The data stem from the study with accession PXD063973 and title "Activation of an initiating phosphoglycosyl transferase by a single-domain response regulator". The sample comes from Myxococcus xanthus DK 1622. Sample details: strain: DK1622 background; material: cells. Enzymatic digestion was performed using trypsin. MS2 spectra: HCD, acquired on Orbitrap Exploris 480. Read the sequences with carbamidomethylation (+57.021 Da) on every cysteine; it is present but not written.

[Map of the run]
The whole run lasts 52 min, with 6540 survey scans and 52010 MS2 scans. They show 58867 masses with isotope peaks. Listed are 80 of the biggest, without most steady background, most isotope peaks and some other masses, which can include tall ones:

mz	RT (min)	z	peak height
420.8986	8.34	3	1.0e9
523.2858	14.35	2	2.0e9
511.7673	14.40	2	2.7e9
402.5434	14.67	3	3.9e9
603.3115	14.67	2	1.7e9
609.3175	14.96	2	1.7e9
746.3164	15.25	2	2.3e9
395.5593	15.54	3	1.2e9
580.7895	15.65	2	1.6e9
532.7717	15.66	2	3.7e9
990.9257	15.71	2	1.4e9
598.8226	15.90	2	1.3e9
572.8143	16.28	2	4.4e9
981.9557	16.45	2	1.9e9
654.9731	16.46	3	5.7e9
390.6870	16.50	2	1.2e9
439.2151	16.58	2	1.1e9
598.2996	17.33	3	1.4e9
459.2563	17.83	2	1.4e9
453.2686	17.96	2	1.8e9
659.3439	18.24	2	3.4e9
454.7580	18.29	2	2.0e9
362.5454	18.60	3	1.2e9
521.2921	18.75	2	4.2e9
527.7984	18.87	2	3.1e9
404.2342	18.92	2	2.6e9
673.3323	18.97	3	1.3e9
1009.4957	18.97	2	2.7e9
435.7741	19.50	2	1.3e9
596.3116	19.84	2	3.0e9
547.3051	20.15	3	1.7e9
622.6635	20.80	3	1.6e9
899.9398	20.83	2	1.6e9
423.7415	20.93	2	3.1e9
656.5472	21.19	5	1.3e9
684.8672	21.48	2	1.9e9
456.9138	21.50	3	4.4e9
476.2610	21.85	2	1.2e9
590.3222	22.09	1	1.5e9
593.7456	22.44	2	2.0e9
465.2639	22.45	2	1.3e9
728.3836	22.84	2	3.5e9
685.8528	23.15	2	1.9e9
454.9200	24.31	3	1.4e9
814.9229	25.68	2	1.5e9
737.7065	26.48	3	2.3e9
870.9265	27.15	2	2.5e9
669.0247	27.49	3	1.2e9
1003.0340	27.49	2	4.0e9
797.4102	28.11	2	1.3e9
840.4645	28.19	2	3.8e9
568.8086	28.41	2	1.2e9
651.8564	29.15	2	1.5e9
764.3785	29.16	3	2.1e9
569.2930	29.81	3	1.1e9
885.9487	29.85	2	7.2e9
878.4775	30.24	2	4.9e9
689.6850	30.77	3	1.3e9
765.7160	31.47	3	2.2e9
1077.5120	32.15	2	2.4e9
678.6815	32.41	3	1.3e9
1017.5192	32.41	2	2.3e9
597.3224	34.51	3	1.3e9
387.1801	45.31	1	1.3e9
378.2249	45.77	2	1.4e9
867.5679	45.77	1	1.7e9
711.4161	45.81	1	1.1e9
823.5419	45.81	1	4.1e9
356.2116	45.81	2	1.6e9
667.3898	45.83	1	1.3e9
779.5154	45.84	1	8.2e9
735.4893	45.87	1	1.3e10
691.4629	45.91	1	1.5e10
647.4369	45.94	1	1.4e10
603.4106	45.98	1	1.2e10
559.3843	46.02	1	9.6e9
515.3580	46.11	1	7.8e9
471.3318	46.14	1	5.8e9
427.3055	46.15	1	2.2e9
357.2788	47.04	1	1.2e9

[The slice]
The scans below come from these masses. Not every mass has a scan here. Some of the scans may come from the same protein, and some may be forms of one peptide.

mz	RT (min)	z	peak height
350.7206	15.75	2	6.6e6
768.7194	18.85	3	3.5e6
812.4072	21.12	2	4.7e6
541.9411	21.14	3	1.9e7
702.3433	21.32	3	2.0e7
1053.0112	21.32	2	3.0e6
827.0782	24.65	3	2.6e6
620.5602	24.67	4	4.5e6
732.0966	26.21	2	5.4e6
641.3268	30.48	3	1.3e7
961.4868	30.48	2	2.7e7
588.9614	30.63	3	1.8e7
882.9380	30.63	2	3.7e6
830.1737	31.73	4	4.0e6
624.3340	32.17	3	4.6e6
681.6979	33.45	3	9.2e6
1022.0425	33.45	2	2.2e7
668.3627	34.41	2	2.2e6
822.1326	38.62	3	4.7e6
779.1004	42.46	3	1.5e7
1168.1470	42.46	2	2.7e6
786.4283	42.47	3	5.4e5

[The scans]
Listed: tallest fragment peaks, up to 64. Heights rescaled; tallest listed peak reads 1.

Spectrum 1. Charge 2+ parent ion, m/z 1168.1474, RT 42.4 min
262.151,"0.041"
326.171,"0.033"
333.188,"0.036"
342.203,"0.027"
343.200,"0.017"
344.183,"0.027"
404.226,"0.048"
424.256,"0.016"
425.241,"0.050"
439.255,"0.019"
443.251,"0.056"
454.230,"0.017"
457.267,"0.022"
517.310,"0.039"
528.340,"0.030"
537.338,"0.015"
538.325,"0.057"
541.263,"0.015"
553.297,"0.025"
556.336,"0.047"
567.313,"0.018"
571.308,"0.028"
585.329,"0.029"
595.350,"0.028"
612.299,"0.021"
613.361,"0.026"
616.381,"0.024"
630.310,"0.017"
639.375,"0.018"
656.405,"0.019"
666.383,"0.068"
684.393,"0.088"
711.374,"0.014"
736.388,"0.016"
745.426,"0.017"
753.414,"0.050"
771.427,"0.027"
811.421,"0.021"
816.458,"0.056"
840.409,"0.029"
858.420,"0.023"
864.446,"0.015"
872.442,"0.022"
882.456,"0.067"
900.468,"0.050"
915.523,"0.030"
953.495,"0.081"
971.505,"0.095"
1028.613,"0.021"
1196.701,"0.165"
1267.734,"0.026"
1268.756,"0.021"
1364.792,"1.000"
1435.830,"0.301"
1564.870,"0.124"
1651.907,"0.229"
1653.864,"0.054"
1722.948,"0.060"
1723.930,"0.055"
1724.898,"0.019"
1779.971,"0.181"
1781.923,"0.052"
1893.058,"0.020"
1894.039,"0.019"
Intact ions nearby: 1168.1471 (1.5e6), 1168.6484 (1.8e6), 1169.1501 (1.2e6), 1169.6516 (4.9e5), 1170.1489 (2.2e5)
Suggested sequence: VLETLGASEAPAPALVAEVLAASR (high, 99%)
Protein: Chaperone protein HscA homolog (hscA, Q1D2G2)
What each peak is:
ion	m/z
y2	262.151
int(LET-H2O)	326.171
y3	333.188
b3	342.203
int(TLGA)	343.200
int(LET)	344.183
y4	404.226
b4-H2O	425.241
b4	443.251
int(LETL)	457.267
y5	517.310
a5	528.340
b5-H2O	538.325
b5	556.336
b6-H2O	595.350
b6	613.361
y6	616.381
b7-H2O	666.383
b7	684.393
y7	745.426
b8-H2O	753.414
b8	771.427
y8	816.458
b9-H2O	882.456
b9	900.468
y9	915.523
b10-H2O	953.495
b10	971.505
y10	1028.613
y12	1196.701
y13	1267.734
y14	1364.792
y15	1435.830
y16	1564.870
y17	1651.907
y18	1722.948
y19	1779.971
y20	1893.058

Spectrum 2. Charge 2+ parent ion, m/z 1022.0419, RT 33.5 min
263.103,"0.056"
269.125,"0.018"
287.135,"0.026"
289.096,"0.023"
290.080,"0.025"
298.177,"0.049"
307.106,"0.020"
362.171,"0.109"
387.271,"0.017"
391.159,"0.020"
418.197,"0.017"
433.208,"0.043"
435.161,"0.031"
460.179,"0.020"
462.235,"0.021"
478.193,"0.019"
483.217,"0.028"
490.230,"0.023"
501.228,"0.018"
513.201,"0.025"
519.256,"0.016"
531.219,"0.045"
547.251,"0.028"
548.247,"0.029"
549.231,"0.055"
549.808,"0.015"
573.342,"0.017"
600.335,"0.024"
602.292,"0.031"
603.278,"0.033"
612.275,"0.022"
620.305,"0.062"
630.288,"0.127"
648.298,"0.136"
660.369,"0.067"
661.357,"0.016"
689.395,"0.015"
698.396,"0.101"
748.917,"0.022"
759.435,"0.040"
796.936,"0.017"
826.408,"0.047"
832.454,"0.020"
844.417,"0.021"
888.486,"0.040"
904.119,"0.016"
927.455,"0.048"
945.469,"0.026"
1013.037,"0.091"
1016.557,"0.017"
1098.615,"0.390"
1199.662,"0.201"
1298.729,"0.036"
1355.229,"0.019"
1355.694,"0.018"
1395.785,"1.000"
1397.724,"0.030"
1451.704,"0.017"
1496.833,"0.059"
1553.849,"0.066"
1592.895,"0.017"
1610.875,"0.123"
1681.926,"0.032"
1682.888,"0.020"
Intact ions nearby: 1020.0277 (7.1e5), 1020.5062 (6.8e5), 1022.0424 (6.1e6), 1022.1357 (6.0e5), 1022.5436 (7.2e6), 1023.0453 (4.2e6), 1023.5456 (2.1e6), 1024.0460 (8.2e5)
Suggested sequence: FDVAGGTPVTPIEVSGEVLR (high, 99%)
Protein: Chaperone protein HscA homolog (hscA, Q1D2G2)
What each peak is:
ion	m/z
b2	263.103
int(AGGT)	287.135
int(TPV)	298.177
b3	362.171
y3	387.271
b4	433.208
a5	462.235
b5	490.230
a6	519.256
b6	547.251
y10++	549.808
y11++	600.335
a7	620.305
b7-H2O	630.288
b7	648.298
y6	660.369
y13-H2O++	689.395
y13++	698.396
y14++	748.917
y7	759.435
y16-H2O++	796.936
b9-H2O	826.408
y17-H2O++	832.454
b9	844.417
y8	888.486
b10-H2O	927.455
b10	945.469
parent-H2O++	1013.037
y10	1098.615
y11	1199.662
y12	1298.729
y13	1395.785
y14	1496.833
y15	1553.849
y16	1610.875
y17	1681.926

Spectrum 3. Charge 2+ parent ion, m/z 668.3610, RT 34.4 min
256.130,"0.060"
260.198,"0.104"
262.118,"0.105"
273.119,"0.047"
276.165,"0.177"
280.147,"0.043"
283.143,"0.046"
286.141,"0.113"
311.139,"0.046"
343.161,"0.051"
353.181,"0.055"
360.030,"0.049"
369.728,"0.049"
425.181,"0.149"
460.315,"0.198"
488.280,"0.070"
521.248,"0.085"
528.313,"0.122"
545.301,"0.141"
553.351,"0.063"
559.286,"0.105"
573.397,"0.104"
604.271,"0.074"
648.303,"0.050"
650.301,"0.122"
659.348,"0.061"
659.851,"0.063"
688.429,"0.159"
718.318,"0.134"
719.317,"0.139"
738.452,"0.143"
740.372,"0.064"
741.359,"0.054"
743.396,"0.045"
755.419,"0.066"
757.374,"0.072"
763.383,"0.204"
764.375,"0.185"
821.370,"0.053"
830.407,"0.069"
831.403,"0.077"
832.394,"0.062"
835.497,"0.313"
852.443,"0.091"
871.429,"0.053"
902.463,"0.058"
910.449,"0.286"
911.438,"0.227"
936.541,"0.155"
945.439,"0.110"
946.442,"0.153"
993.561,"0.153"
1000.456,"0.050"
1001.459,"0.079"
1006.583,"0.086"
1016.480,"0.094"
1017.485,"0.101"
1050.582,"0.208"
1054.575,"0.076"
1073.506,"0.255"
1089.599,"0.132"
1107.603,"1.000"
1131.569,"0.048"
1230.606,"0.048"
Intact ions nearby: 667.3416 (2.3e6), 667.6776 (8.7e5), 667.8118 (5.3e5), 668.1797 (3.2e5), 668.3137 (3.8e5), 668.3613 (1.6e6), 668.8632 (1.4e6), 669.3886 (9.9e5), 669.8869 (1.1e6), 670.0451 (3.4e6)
Suggested sequence: DLGGGTFDISILK (high, 99%)
Protein: Chaperone protein HscA homolog (hscA, Q1D2G2)
What each peak is:
ion	m/z
y2	260.198
int(GGGT)	273.119
b3	286.141
b4	343.161
y4	460.315
y9-H2O++	488.280
y11-H2O++	545.301
y5	573.397
b7	648.303
parent-H2O++	659.348
parent-NH3++	659.851
y6	688.429
y7	835.497
y8	936.541
b10-H2O	945.439
y9	993.561
y10	1050.582
y11-H2O	1089.599
y11	1107.603

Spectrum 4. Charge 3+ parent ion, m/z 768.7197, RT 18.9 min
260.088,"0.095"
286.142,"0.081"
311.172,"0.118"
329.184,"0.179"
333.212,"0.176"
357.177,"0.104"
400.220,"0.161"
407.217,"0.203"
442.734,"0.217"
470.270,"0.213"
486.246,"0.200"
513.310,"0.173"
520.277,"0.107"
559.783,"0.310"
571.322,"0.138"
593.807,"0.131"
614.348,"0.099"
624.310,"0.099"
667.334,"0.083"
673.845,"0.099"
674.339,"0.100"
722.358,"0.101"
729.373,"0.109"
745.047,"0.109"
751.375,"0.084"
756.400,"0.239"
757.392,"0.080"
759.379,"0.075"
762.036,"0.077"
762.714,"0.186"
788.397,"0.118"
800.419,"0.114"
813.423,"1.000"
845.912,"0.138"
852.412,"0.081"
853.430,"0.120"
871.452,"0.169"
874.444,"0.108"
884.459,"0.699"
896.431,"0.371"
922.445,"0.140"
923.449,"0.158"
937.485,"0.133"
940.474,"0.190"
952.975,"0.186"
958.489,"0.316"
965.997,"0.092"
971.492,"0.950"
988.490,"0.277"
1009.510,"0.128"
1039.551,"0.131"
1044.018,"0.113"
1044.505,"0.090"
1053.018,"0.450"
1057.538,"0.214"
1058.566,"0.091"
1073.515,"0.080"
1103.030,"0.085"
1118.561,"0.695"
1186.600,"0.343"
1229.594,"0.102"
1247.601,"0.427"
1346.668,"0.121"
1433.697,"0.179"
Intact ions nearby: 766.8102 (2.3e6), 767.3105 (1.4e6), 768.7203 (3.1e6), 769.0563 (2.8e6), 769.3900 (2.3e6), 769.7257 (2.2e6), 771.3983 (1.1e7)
Suggested sequence: AKEALTDAASVEFSAGGQTHSVK (high, 99%)
Protein: Chaperone protein HscA homolog (hscA, Q1D2G2)
What each peak is:
ion	m/z
b3-H2O	311.172
b3	329.184
y3	333.212
b4	400.220
y8++	407.217
y9++	442.734
y4	470.270
y10++	486.246
b5	513.310
b11-H2O++	520.277
y11++	559.783
y5	571.322
b12++	593.807
b6	614.348
y12++	624.310
b13++	667.334
y13++	673.845
b7	729.373
y22+++	745.047
y7	756.400
parent-H2O+++	762.714
y16++	788.397
b8	800.419
y8	813.423
y17++	845.912
b9-H2O	853.430
b9	871.452
y9	884.459
y18++	896.431
b10-H2O	940.474
y19++	952.975
b10	958.489
y10	971.492
y20++	988.490
b11-H2O	1039.551
y21-H2O++	1044.018
y21-NH3++	1044.505
y21++	1053.018
b11	1057.538
y11	1118.561
b12	1186.600
y12-H2O	1229.594
y12	1247.601
y13	1346.668
y14	1433.697

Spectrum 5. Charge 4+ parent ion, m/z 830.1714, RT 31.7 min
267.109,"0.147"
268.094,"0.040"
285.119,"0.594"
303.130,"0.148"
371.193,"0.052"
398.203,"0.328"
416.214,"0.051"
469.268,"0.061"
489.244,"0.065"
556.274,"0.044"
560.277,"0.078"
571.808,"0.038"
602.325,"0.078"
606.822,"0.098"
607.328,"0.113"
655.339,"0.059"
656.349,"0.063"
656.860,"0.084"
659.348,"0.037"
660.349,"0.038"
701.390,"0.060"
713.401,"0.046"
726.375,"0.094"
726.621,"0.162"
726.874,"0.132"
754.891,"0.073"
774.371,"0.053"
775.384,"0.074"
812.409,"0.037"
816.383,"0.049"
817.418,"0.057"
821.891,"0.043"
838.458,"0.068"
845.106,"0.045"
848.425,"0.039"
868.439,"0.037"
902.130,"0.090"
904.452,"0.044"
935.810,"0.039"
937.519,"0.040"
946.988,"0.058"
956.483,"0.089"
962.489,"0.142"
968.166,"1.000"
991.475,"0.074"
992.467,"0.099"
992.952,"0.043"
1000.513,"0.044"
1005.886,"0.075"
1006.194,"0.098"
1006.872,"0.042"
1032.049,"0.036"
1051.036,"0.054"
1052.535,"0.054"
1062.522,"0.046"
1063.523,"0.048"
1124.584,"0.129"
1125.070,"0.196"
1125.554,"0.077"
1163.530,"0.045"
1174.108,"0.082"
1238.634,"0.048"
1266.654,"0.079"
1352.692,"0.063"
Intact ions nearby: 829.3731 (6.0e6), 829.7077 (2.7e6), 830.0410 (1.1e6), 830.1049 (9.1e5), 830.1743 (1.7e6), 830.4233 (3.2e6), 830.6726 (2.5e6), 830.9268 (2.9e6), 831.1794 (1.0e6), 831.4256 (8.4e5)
Suggested sequence: NSTIPTTAGQVFTTFKDGQTGLDVHVLQGER (high, 99%)
Protein: Chaperone protein HscA homolog (hscA, Q1D2G2)
What each peak is:
ion	m/z
b3-H2O	285.119
b3	303.130
int(PTTA)	371.193
b4-H2O	398.203
b4	416.214
y8++	469.268
y4	489.244
int(PTTAGQ)	556.274
y5	602.325
y6	701.390
y13++	726.375
y13++ M+1	726.874
y14++	754.891
y15++	812.409
y7	838.458
y24+++	868.439
y25+++	902.130
y26+++	935.810
y8	937.519
y27+++	968.166
y18++	1000.513
y19++	1051.036
y9	1052.535
y20++	1124.584
b22-NH3++	1125.070
y21++	1174.108
y23++	1266.654
y25++	1352.692

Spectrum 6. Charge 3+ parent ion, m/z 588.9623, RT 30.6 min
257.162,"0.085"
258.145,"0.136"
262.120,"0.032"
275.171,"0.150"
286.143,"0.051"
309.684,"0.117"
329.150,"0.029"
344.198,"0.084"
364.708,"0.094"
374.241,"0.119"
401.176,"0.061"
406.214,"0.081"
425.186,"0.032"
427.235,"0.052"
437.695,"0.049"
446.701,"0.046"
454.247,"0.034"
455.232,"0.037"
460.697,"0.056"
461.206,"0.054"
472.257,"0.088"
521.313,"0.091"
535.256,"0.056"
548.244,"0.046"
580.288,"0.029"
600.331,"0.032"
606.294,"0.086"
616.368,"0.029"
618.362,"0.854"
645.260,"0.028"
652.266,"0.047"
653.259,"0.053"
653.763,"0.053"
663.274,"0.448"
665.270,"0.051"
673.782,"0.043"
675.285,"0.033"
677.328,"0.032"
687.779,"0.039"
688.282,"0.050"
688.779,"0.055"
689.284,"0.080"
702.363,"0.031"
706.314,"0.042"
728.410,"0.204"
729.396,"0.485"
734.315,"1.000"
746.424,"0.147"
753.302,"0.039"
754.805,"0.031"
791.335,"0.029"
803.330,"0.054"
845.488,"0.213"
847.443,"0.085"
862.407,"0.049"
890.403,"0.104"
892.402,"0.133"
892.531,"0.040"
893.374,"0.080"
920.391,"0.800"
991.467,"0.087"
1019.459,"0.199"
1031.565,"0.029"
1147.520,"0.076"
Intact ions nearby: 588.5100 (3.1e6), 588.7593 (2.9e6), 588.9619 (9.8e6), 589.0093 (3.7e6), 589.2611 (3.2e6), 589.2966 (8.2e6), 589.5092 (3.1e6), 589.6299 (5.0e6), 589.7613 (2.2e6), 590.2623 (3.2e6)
Suggested sequence: REDFDAWVQPFVQK (high, 99%)
Protein: Chaperone protein HscA homolog (hscA, Q1D2G2)
What each peak is:
ion	m/z
y2-H2O	257.162
y2-NH3	258.145
y2	275.171
y5++	309.684
int(PFV)	344.198
y3	374.241
b3	401.176
b7++	460.697
int(VQPF)	472.257
y4	521.313
b4	548.244
y5	618.362
b5-H2O	645.260
b5	663.274
a6	706.314
y6-NH3	729.396
b6	734.315
y6	746.424
y7	845.488
b7	920.391
a8	991.467
b8	1019.459
y8	1031.565
b9	1147.520

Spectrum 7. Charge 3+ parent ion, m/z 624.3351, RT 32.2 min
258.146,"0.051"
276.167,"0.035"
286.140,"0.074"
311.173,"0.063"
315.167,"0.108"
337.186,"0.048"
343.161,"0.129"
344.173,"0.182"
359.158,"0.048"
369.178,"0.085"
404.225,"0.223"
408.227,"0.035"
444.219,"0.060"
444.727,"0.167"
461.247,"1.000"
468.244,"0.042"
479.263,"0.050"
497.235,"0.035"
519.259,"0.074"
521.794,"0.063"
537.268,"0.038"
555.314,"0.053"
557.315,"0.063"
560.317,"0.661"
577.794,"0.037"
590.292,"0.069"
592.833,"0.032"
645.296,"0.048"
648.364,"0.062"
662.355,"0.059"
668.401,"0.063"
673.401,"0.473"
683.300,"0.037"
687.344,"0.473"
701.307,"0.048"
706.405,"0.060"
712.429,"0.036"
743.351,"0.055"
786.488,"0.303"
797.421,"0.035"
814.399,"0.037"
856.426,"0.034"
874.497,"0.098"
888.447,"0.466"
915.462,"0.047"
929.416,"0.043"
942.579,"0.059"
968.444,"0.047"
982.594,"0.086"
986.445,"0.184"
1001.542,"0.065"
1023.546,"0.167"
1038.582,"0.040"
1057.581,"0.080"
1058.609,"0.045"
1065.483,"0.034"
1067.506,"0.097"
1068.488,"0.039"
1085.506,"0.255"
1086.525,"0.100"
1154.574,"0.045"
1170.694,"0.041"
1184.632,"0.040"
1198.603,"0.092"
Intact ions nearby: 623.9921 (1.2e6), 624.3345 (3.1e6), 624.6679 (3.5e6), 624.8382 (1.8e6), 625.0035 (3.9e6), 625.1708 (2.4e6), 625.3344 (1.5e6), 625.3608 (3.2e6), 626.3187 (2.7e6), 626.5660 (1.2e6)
Suggested sequence: DAGVTAGELDGVILVGGATR (high, 99%)
Protein: Chaperone protein HscA homolog (hscA, Q1D2G2)
What each peak is:
ion	m/z
int(GVT)	258.146
y2	276.167
int(LDG)	286.140
a4	315.167
b4	343.161
int(TAGE)	359.158
y4	404.225
y5-NH3	444.219
y5	461.247
b6-H2O	497.235
y6	560.317
y7	673.401
b8-H2O	683.300
b8	701.307
y8	786.488
b9	814.399
b10	929.416
y10	942.579
b11-H2O	968.444
b11	986.445
y11	1057.581
b12-H2O	1067.506
b12	1085.506
y12	1170.694
b13	1198.603

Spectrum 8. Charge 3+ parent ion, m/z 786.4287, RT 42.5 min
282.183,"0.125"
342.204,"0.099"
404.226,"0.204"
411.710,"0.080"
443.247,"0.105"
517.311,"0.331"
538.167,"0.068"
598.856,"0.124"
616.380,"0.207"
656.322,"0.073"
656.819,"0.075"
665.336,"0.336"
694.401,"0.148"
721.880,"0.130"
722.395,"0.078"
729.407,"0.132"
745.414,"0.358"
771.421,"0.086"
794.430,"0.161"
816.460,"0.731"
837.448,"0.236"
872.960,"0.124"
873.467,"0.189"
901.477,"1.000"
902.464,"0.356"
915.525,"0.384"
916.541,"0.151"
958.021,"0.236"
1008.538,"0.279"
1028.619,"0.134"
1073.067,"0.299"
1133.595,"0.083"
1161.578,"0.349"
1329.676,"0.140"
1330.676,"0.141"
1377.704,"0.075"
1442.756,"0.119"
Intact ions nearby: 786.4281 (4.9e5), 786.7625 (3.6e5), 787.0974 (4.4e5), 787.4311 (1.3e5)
Compared with scan 1, the neutral mass is about 21.98 Da heavier. Recurring here: that scan's b8, y4, y5, y6, y7, y8, y9 and y10.
Suggested sequence: VLETLGASEAPAPALVAEVLAASR, carrying a sodium ion in place of a proton (+21.982 Da) at an undetermined site (fairly high, 90%)
Protein: Chaperone protein HscA homolog (hscA, Q1D2G2)
What each peak is:
ion	m/z
int(PAL)	282.183
b3	342.204
y4	404.226
b4	443.247
y5	517.311
y12++	598.856
y6	616.380
y7	745.414
b8	771.421
y8	816.460
y17++	837.448
y18++	872.960
y18++ M+1	873.467
y19++	901.477
y9	915.525
y20++	958.021
y21++	1008.538
y10	1028.619
y22++	1073.067
b12	1161.578
b14	1329.676
b14 M+1	1330.676
b15	1442.756

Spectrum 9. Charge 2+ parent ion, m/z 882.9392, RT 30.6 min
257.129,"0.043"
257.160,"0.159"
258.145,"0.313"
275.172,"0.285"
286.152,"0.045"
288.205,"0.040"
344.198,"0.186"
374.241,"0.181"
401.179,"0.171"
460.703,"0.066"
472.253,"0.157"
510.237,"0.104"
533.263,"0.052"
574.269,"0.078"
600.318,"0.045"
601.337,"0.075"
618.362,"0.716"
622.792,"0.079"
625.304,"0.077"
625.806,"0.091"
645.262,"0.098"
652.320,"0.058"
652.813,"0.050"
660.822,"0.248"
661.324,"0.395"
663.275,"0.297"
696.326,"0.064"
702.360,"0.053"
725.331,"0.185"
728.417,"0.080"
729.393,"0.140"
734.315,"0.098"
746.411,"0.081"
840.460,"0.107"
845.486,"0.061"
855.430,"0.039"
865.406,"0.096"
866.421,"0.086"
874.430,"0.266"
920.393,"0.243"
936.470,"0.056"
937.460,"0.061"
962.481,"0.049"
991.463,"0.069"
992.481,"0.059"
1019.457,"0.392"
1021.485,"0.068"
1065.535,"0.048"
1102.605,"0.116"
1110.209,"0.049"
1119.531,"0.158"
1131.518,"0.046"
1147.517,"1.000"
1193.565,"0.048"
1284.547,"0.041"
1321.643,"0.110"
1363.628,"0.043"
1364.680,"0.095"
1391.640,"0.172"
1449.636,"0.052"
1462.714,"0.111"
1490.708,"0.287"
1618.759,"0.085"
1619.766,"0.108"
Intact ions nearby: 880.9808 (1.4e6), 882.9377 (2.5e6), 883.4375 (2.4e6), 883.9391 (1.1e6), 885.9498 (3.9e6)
Same neutral mass as scan 6, at another charge and at about the same time. Shared peaks include that scan's b7++, b8, b9, y2, y3, y5, y6 and y7.
Suggested sequence: REDFDAWVQPFVQK (high, 99%)
Protein: Chaperone protein HscA homolog (hscA, Q1D2G2)
What each peak is:
ion	m/z
y2-H2O	257.160
y2-NH3	258.145
y2	275.172
b2	286.152
int(PFV)	344.198
y3	374.241
b3	401.179
b7++	460.703
int(VQPF)	472.253
b8++	510.237
b9++	574.269
y10-H2O++	600.318
y5-NH3	601.337
y5	618.362
b10++	622.792
b5-H2O	645.262
b5	663.275
b11++	696.326
y6-NH3	729.393
b6	734.315
y6	746.411
y7	845.486
parent-NH3++	874.430
b7	920.393
a8	991.463
b8	1019.457
y9	1102.605
a9	1119.531
b9	1147.517
b11	1391.640
y12-NH3	1462.714
b12	1490.708
b13	1618.759
b13 M+1	1619.766

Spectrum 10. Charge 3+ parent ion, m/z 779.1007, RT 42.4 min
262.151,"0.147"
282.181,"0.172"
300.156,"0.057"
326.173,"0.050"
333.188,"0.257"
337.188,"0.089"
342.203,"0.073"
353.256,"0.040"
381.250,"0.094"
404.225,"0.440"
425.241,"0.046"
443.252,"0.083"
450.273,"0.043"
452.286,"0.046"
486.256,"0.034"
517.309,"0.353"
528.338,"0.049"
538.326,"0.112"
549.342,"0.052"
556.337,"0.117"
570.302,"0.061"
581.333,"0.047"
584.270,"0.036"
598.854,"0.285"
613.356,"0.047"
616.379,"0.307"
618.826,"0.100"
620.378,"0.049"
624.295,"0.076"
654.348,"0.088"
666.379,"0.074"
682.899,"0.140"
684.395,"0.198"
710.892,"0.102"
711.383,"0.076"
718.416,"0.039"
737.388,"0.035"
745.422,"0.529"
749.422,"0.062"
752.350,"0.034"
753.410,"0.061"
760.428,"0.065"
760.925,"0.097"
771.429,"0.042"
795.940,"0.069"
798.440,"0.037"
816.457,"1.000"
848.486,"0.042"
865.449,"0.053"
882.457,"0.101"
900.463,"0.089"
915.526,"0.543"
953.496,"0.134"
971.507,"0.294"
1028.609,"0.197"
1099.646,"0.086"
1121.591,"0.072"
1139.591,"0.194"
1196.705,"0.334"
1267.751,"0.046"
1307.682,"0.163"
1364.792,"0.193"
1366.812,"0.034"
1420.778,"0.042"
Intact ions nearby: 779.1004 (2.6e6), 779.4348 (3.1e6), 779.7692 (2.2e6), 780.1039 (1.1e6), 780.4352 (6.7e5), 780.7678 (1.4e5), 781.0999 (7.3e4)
The same neutral mass as scan 1, in a different charge state and at about the same time. The peaks in common include that scan's y6, y7, y8, y9, y10, y12, y13 and y14.
Suggested sequence: VLETLGASEAPAPALVAEVLAASR (high, 99%)
Protein: Chaperone protein HscA homolog (hscA, Q1D2G2)
What each peak is:
ion	m/z
y2	262.151
int(PAL)	282.181
int(VAE)	300.156
y3	333.188
int(APAP)	337.188
b3	342.203
int(PALV)	381.250
y4	404.225
b4-H2O	425.241
b4	443.252
int(PAPAL)	450.273
int(PALVA)	452.286
y5	517.309
a5	528.338
b5-H2O	538.326
int(PAPALV)	549.342
b5	556.337
int(PALVAE)	581.333
y12++	598.854
b6	613.356
y6	616.379
b7-H2O	666.379
y14++	682.899
b7	684.395
y15++	718.416
y7	745.422
b8-H2O	753.410
b8	771.429
y8-H2O	798.440
y8	816.457
b9-H2O	882.457
b9	900.463
y9	915.526
b10-H2O	953.496
b10	971.507
y10	1028.609
y11	1099.646
b12-H2O	1121.591
b12	1139.591
y12	1196.705
y13	1267.751
b14	1307.682
y14	1364.792
b15	1420.778

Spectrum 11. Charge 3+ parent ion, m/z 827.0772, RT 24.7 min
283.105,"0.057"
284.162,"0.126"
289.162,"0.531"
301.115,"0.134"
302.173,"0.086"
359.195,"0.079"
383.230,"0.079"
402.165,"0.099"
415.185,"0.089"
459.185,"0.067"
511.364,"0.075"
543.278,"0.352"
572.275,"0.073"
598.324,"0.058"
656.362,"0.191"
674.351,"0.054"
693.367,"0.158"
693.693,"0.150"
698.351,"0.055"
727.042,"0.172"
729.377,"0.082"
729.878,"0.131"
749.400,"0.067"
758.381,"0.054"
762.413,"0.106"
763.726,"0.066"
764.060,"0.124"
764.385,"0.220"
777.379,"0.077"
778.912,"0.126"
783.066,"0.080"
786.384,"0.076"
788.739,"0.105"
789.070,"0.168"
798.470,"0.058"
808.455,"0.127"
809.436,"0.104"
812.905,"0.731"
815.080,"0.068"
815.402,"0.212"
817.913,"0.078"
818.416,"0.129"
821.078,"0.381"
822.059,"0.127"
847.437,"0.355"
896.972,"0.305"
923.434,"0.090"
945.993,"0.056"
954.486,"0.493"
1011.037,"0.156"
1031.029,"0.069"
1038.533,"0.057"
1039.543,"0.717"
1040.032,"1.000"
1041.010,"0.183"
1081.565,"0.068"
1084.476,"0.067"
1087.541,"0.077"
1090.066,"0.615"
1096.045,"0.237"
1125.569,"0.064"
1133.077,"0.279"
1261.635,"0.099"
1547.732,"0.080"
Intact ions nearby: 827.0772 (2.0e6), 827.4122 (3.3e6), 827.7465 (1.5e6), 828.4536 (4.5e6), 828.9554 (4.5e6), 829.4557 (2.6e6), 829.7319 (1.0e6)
Suggested sequence: DGQTGLDVHVLQGERELVEDNR (fairly high, 90%)
Protein: Chaperone protein HscA homolog (hscA, Q1D2G2)
What each peak is:
ion	m/z
b3-H2O	283.105
y2	289.162
b3	301.115
b4	402.165
b5	459.185
b6	572.275
y19+++	727.042
y12++	729.377
y12++ M+1	729.878
y13++	778.912
b8	786.384
y21+++	788.739
y21+++ M+1	789.070
parent-H2O+++	821.078
y14++	847.437
y15++	896.972
b9	923.434
y16-NH3++	945.993
y16++	954.486
y17++	1011.037
y18-NH3++	1031.029
b19++	1038.533
y18++	1039.543
y19-NH3++	1081.565
b20-NH3++	1087.541
y19++	1090.066
b20++	1096.045

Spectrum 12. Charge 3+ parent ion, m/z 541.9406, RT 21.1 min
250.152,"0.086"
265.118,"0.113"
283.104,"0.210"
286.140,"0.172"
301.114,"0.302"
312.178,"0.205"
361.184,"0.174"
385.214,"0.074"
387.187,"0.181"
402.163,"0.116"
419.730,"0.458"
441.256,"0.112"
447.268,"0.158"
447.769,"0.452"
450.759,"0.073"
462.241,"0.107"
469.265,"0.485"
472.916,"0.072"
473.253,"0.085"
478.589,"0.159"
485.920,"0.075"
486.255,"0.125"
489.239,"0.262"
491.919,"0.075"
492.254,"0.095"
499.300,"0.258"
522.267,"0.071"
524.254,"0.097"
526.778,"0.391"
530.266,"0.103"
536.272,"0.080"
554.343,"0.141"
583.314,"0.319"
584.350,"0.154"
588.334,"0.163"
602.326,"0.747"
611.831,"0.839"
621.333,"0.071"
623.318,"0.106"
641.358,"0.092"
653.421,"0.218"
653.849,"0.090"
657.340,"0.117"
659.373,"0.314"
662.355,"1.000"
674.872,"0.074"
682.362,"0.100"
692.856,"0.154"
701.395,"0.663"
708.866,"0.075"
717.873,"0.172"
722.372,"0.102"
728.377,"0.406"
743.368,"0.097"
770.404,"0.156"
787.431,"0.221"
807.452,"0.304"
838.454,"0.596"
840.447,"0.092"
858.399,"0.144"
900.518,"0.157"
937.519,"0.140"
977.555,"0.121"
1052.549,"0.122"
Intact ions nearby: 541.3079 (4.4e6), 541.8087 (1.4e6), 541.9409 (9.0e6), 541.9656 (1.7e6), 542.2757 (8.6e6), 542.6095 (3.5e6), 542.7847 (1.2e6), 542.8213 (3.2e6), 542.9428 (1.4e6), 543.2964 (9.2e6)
Against scan 11, the neutral mass is about 855.41 Da lighter. The peaks in common include scan 11's b3 and b4. Moved by the same mass, divided by the ion's charge: scan 11's y14++ to 419.730 (y7++ here), y15++ to 469.265 (y8++ here), y16++ to 526.778 (y9++ here), y18++ to 611.831 (y11++ here), y19++ to 662.355 (y12++ here).
Suggested sequence: DGQTGLDVHVLQGER (high, 99%)
Protein: Chaperone protein HscA homolog (hscA, Q1D2G2)
What each peak is:
ion	m/z
b3-H2O	283.104
int(GLD)	286.140
b3	301.114
y3	361.184
int(TGLD)	387.187
b4	402.163
y7++	419.730
y8++	469.265
y4	489.239
y9++	526.778
y5	602.326
y11++	611.831
b12-H2O++	623.318
y12++	662.355
y6	701.395
y13-NH3++	717.873
y7	838.454
y8	937.519
y9	1052.549

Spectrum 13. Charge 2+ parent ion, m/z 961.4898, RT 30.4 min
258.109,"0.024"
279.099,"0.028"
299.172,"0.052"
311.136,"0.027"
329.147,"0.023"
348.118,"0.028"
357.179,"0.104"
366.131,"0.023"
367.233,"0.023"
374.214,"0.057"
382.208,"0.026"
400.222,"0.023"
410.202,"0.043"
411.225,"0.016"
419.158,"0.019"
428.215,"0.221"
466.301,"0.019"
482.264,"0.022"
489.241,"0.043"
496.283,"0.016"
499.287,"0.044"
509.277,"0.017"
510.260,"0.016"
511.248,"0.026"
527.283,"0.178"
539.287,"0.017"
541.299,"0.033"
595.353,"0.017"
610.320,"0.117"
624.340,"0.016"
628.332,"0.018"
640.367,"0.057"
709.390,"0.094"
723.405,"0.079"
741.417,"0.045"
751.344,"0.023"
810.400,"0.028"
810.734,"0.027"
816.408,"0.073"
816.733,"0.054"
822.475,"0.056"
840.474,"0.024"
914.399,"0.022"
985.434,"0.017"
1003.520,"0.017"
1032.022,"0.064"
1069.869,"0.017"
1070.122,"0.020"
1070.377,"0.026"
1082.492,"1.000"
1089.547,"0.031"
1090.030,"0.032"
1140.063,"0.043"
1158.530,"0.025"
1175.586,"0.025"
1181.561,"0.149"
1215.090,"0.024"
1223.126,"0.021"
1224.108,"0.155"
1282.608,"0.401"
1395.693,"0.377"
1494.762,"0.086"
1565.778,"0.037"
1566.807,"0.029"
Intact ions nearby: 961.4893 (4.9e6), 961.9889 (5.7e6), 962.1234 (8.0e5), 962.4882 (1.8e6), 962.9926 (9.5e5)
Suggested sequence: VEQAVITVPAYFDDAQR (high, 99%)
Protein: Chaperone protein HscA homolog (hscA, Q1D2G2)
What each peak is:
ion	m/z
int(EQ)	258.109
int(QAV)	299.172
int(EQA-H2O)	311.136
int(EQA)	329.147
b3	357.179
y3	374.214
a4	400.222
b4-H2O	410.202
b4	428.215
y4	489.241
a5	499.287
b5-H2O	509.277
b5-NH3	510.260
b5	527.283
b6	640.367
b7-H2O	723.405
b7	741.417
y6	751.344
b8-H2O	822.475
b8	840.474
y7	914.399
y8	985.434
y9	1082.492
y10	1181.561
y11	1282.608
y12	1395.693
y13	1494.762

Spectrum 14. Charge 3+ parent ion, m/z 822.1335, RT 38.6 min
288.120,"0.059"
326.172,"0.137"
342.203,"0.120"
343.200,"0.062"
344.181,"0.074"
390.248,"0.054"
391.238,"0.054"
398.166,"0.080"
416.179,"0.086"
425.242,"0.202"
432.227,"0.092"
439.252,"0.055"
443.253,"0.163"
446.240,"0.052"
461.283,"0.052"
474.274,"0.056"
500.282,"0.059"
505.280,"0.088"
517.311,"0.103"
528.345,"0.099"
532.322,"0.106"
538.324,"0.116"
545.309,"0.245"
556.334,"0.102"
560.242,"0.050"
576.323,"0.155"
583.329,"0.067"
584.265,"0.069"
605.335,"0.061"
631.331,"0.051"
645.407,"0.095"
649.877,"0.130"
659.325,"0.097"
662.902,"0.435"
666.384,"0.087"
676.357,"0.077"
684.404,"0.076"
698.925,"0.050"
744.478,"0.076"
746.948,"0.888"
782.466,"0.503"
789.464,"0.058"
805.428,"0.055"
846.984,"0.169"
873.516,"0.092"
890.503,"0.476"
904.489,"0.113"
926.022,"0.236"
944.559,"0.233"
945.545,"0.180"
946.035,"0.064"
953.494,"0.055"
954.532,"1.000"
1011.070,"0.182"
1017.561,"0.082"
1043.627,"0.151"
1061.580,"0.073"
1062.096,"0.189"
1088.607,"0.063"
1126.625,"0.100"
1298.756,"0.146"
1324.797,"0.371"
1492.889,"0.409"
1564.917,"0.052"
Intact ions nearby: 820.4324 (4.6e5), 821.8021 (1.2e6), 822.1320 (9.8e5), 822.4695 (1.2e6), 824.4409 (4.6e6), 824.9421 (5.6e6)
Suggested sequence: VLETLGASEAPAPALVAEVLAASRK picked at isotope +1 (high, 99%)
Protein: Chaperone protein HscA homolog (hscA, Q1D2G2)
What each peak is:
ion	m/z
int(ASE)	288.120
int(LET-H2O)	326.172
b3	342.203
int(TLGA)	343.200
int(LET)	344.181
y3	390.248
b4-H2O	425.242
b4	443.253
y4	461.283
y5	532.322
b5-H2O	538.324
b5	556.334
y6	645.407
y13++	662.902
b7-H2O	666.384
y7	744.478
y15++	746.948
y16++	782.466
y17++	846.984
y8	873.516
y18++	890.503
y19++	926.022
y9	944.559
b10-H2O	953.494
y20++	954.532
y21++	1011.070
y10	1043.627
y13	1324.797
y15	1492.889

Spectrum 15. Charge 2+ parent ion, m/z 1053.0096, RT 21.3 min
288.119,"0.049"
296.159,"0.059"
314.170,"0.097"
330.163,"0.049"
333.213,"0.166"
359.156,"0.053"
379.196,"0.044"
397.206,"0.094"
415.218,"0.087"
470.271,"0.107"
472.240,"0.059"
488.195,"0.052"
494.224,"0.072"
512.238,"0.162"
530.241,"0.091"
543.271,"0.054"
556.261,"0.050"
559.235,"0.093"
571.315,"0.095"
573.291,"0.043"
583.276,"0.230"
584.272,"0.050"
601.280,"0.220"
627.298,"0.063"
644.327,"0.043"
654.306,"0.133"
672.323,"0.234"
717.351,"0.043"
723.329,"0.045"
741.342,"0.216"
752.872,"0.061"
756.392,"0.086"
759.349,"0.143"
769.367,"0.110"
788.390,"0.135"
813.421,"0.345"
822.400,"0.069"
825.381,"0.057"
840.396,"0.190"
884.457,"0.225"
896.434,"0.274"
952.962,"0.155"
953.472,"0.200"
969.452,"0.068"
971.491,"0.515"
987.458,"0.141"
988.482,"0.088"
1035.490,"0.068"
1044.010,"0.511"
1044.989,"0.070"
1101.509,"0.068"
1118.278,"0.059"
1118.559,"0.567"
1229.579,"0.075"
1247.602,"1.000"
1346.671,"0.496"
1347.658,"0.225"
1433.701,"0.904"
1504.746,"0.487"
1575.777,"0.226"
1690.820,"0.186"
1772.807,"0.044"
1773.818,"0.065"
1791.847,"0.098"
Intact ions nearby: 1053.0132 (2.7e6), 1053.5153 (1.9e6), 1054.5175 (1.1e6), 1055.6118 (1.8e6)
Against scan 4, this peptide measures about 199.13 Da lighter. The peaks in common include that scan's y11, y12, y13, y14, y16++, y18++, y19++ and y20++. Moved by the same mass: scan 4's b5 to 314.170 (b3 here), b6 to 415.218 (b4 here), b7 to 530.241 (b5 here), b8 to 601.280 (b6 here), b9 to 672.323 (b7 here).
Suggested sequence: EALTDAASVEFSAGGQTHSVK (high, 99%)
Protein: Chaperone protein HscA homolog (hscA, Q1D2G2)
What each peak is:
ion	m/z
int(TDA)	288.119
b3-H2O	296.159
b3	314.170
int(LTD)	330.163
y3	333.213
int(TDAA)	359.156
b4-H2O	397.206
b4	415.218
y4	470.271
b5-H2O	512.238
b5	530.241
y5	571.315
a6	573.291
b6-H2O	583.276
b6	601.280
a7	644.327
b7-H2O	654.306
b7	672.323
y14++	717.351
b8-H2O	741.342
y15++	752.872
y7	756.392
b8	759.349
y16++	788.390
y8	813.421
b9-H2O	840.396
y9	884.457
y18++	896.434
y19++	952.962
y10-H2O	953.472
b10-H2O	969.452
y10	971.491
b10	987.458
y20++	988.482
parent-H2O++	1044.010
y11	1118.559
y12-H2O	1229.579
y12	1247.602
y13	1346.671
y14	1433.701
y15	1504.746
y16	1575.777
y17	1690.820
b18	1772.807
y18-H2O	1773.818
y18	1791.847

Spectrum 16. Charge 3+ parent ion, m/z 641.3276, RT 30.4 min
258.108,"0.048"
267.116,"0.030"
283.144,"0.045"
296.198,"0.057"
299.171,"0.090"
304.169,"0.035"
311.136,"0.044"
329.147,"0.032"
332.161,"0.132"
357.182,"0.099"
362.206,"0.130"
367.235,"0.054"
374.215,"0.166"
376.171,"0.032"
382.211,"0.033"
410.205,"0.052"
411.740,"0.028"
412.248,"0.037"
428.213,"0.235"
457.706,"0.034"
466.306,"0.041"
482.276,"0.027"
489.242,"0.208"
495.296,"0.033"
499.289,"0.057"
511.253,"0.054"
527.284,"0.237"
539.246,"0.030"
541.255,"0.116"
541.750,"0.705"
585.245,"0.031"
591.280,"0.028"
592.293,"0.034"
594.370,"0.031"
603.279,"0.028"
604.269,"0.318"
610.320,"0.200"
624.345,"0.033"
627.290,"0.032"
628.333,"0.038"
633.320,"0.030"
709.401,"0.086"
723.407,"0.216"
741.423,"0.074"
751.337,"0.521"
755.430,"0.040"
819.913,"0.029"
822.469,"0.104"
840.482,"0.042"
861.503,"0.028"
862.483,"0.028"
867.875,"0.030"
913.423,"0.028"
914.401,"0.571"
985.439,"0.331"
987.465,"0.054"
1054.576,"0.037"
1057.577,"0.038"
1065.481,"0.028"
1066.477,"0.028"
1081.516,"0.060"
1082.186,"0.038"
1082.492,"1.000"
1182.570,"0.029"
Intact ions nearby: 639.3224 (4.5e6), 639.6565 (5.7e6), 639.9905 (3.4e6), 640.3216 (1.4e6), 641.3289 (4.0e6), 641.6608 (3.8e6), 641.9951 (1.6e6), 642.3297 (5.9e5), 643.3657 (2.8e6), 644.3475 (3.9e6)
The same neutral mass as scan 13, in a different charge state and at about the same time. The peaks in common include that scan's b5, b8, y3, y4, y6, y7, y8 and y9.
Suggested sequence: VEQAVITVPAYFDDAQR (high, 98%)
Protein: Chaperone protein HscA homolog (hscA, Q1D2G2)
What each peak is:
ion	m/z
int(EQ)	258.108
int(QAV)	299.171
int(EQA-H2O)	311.136
int(EQA)	329.147
int(PAY)	332.161
b3	357.182
y3	374.215
y6++	376.171
b4-H2O	410.205
b4	428.213
y7++	457.706
y4	489.242
a5	499.289
b5	527.284
y9++	541.750
y10++	591.280
y5	604.269
b7-H2O	723.407
y6	751.337
b8-H2O	822.469
b8	840.482
y7	914.401
y8	985.439
y9	1082.492

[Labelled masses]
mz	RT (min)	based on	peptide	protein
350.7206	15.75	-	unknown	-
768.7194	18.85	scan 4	AKEALTDAASVEFSAGGQTHSVK	hscA
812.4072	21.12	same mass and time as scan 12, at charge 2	DGQTGLDVHVLQGER	hscA
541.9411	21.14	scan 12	DGQTGLDVHVLQGER	hscA
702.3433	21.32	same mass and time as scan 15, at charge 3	EALTDAASVEFSAGGQTHSVK	hscA
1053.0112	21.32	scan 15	EALTDAASVEFSAGGQTHSVK	hscA
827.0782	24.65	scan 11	DGQTGLDVHVLQGERELVEDNR	hscA
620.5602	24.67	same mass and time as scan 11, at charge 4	DGQTGLDVHVLQGERELVEDNR	hscA
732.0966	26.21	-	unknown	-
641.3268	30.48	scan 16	VEQAVITVPAYFDDAQR	hscA
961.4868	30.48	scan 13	VEQAVITVPAYFDDAQR	hscA
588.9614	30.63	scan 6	REDFDAWVQPFVQK	hscA
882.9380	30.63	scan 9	REDFDAWVQPFVQK	hscA
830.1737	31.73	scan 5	NSTIPTTAGQVFTTFKDGQTGLDVHVLQGER	hscA
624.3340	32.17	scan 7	DAGVTAGELDGVILVGGATR	hscA
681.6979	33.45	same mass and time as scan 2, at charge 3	FDVAGGTPVTPIEVSGEVLR	hscA
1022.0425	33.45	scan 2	FDVAGGTPVTPIEVSGEVLR	hscA
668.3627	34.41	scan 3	DLGGGTFDISILK	hscA
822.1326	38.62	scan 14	VLETLGASEAPAPALVAEVLAASRK picked at isotope +1	hscA
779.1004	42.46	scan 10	VLETLGASEAPAPALVAEVLAASR	hscA
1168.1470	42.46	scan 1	VLETLGASEAPAPALVAEVLAASR	hscA
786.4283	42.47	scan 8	VLETLGASEAPAPALVAEVLAASR with a sodium ion in place of a proton (+21.982 Da); the site is not settled	hscA

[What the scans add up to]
- Scans 1, 2, 3, 4, 5, 6, 7, 8, 9, 10, 11, 12, 13, 14, 15 and 16: 12 peptides of Chaperone protein HscA homolog (hscA, Q1D2G2). These scans cover residues 115-134, 148-164, 206-218, 248-309, 320-339 and 411-448 of its 615 residues.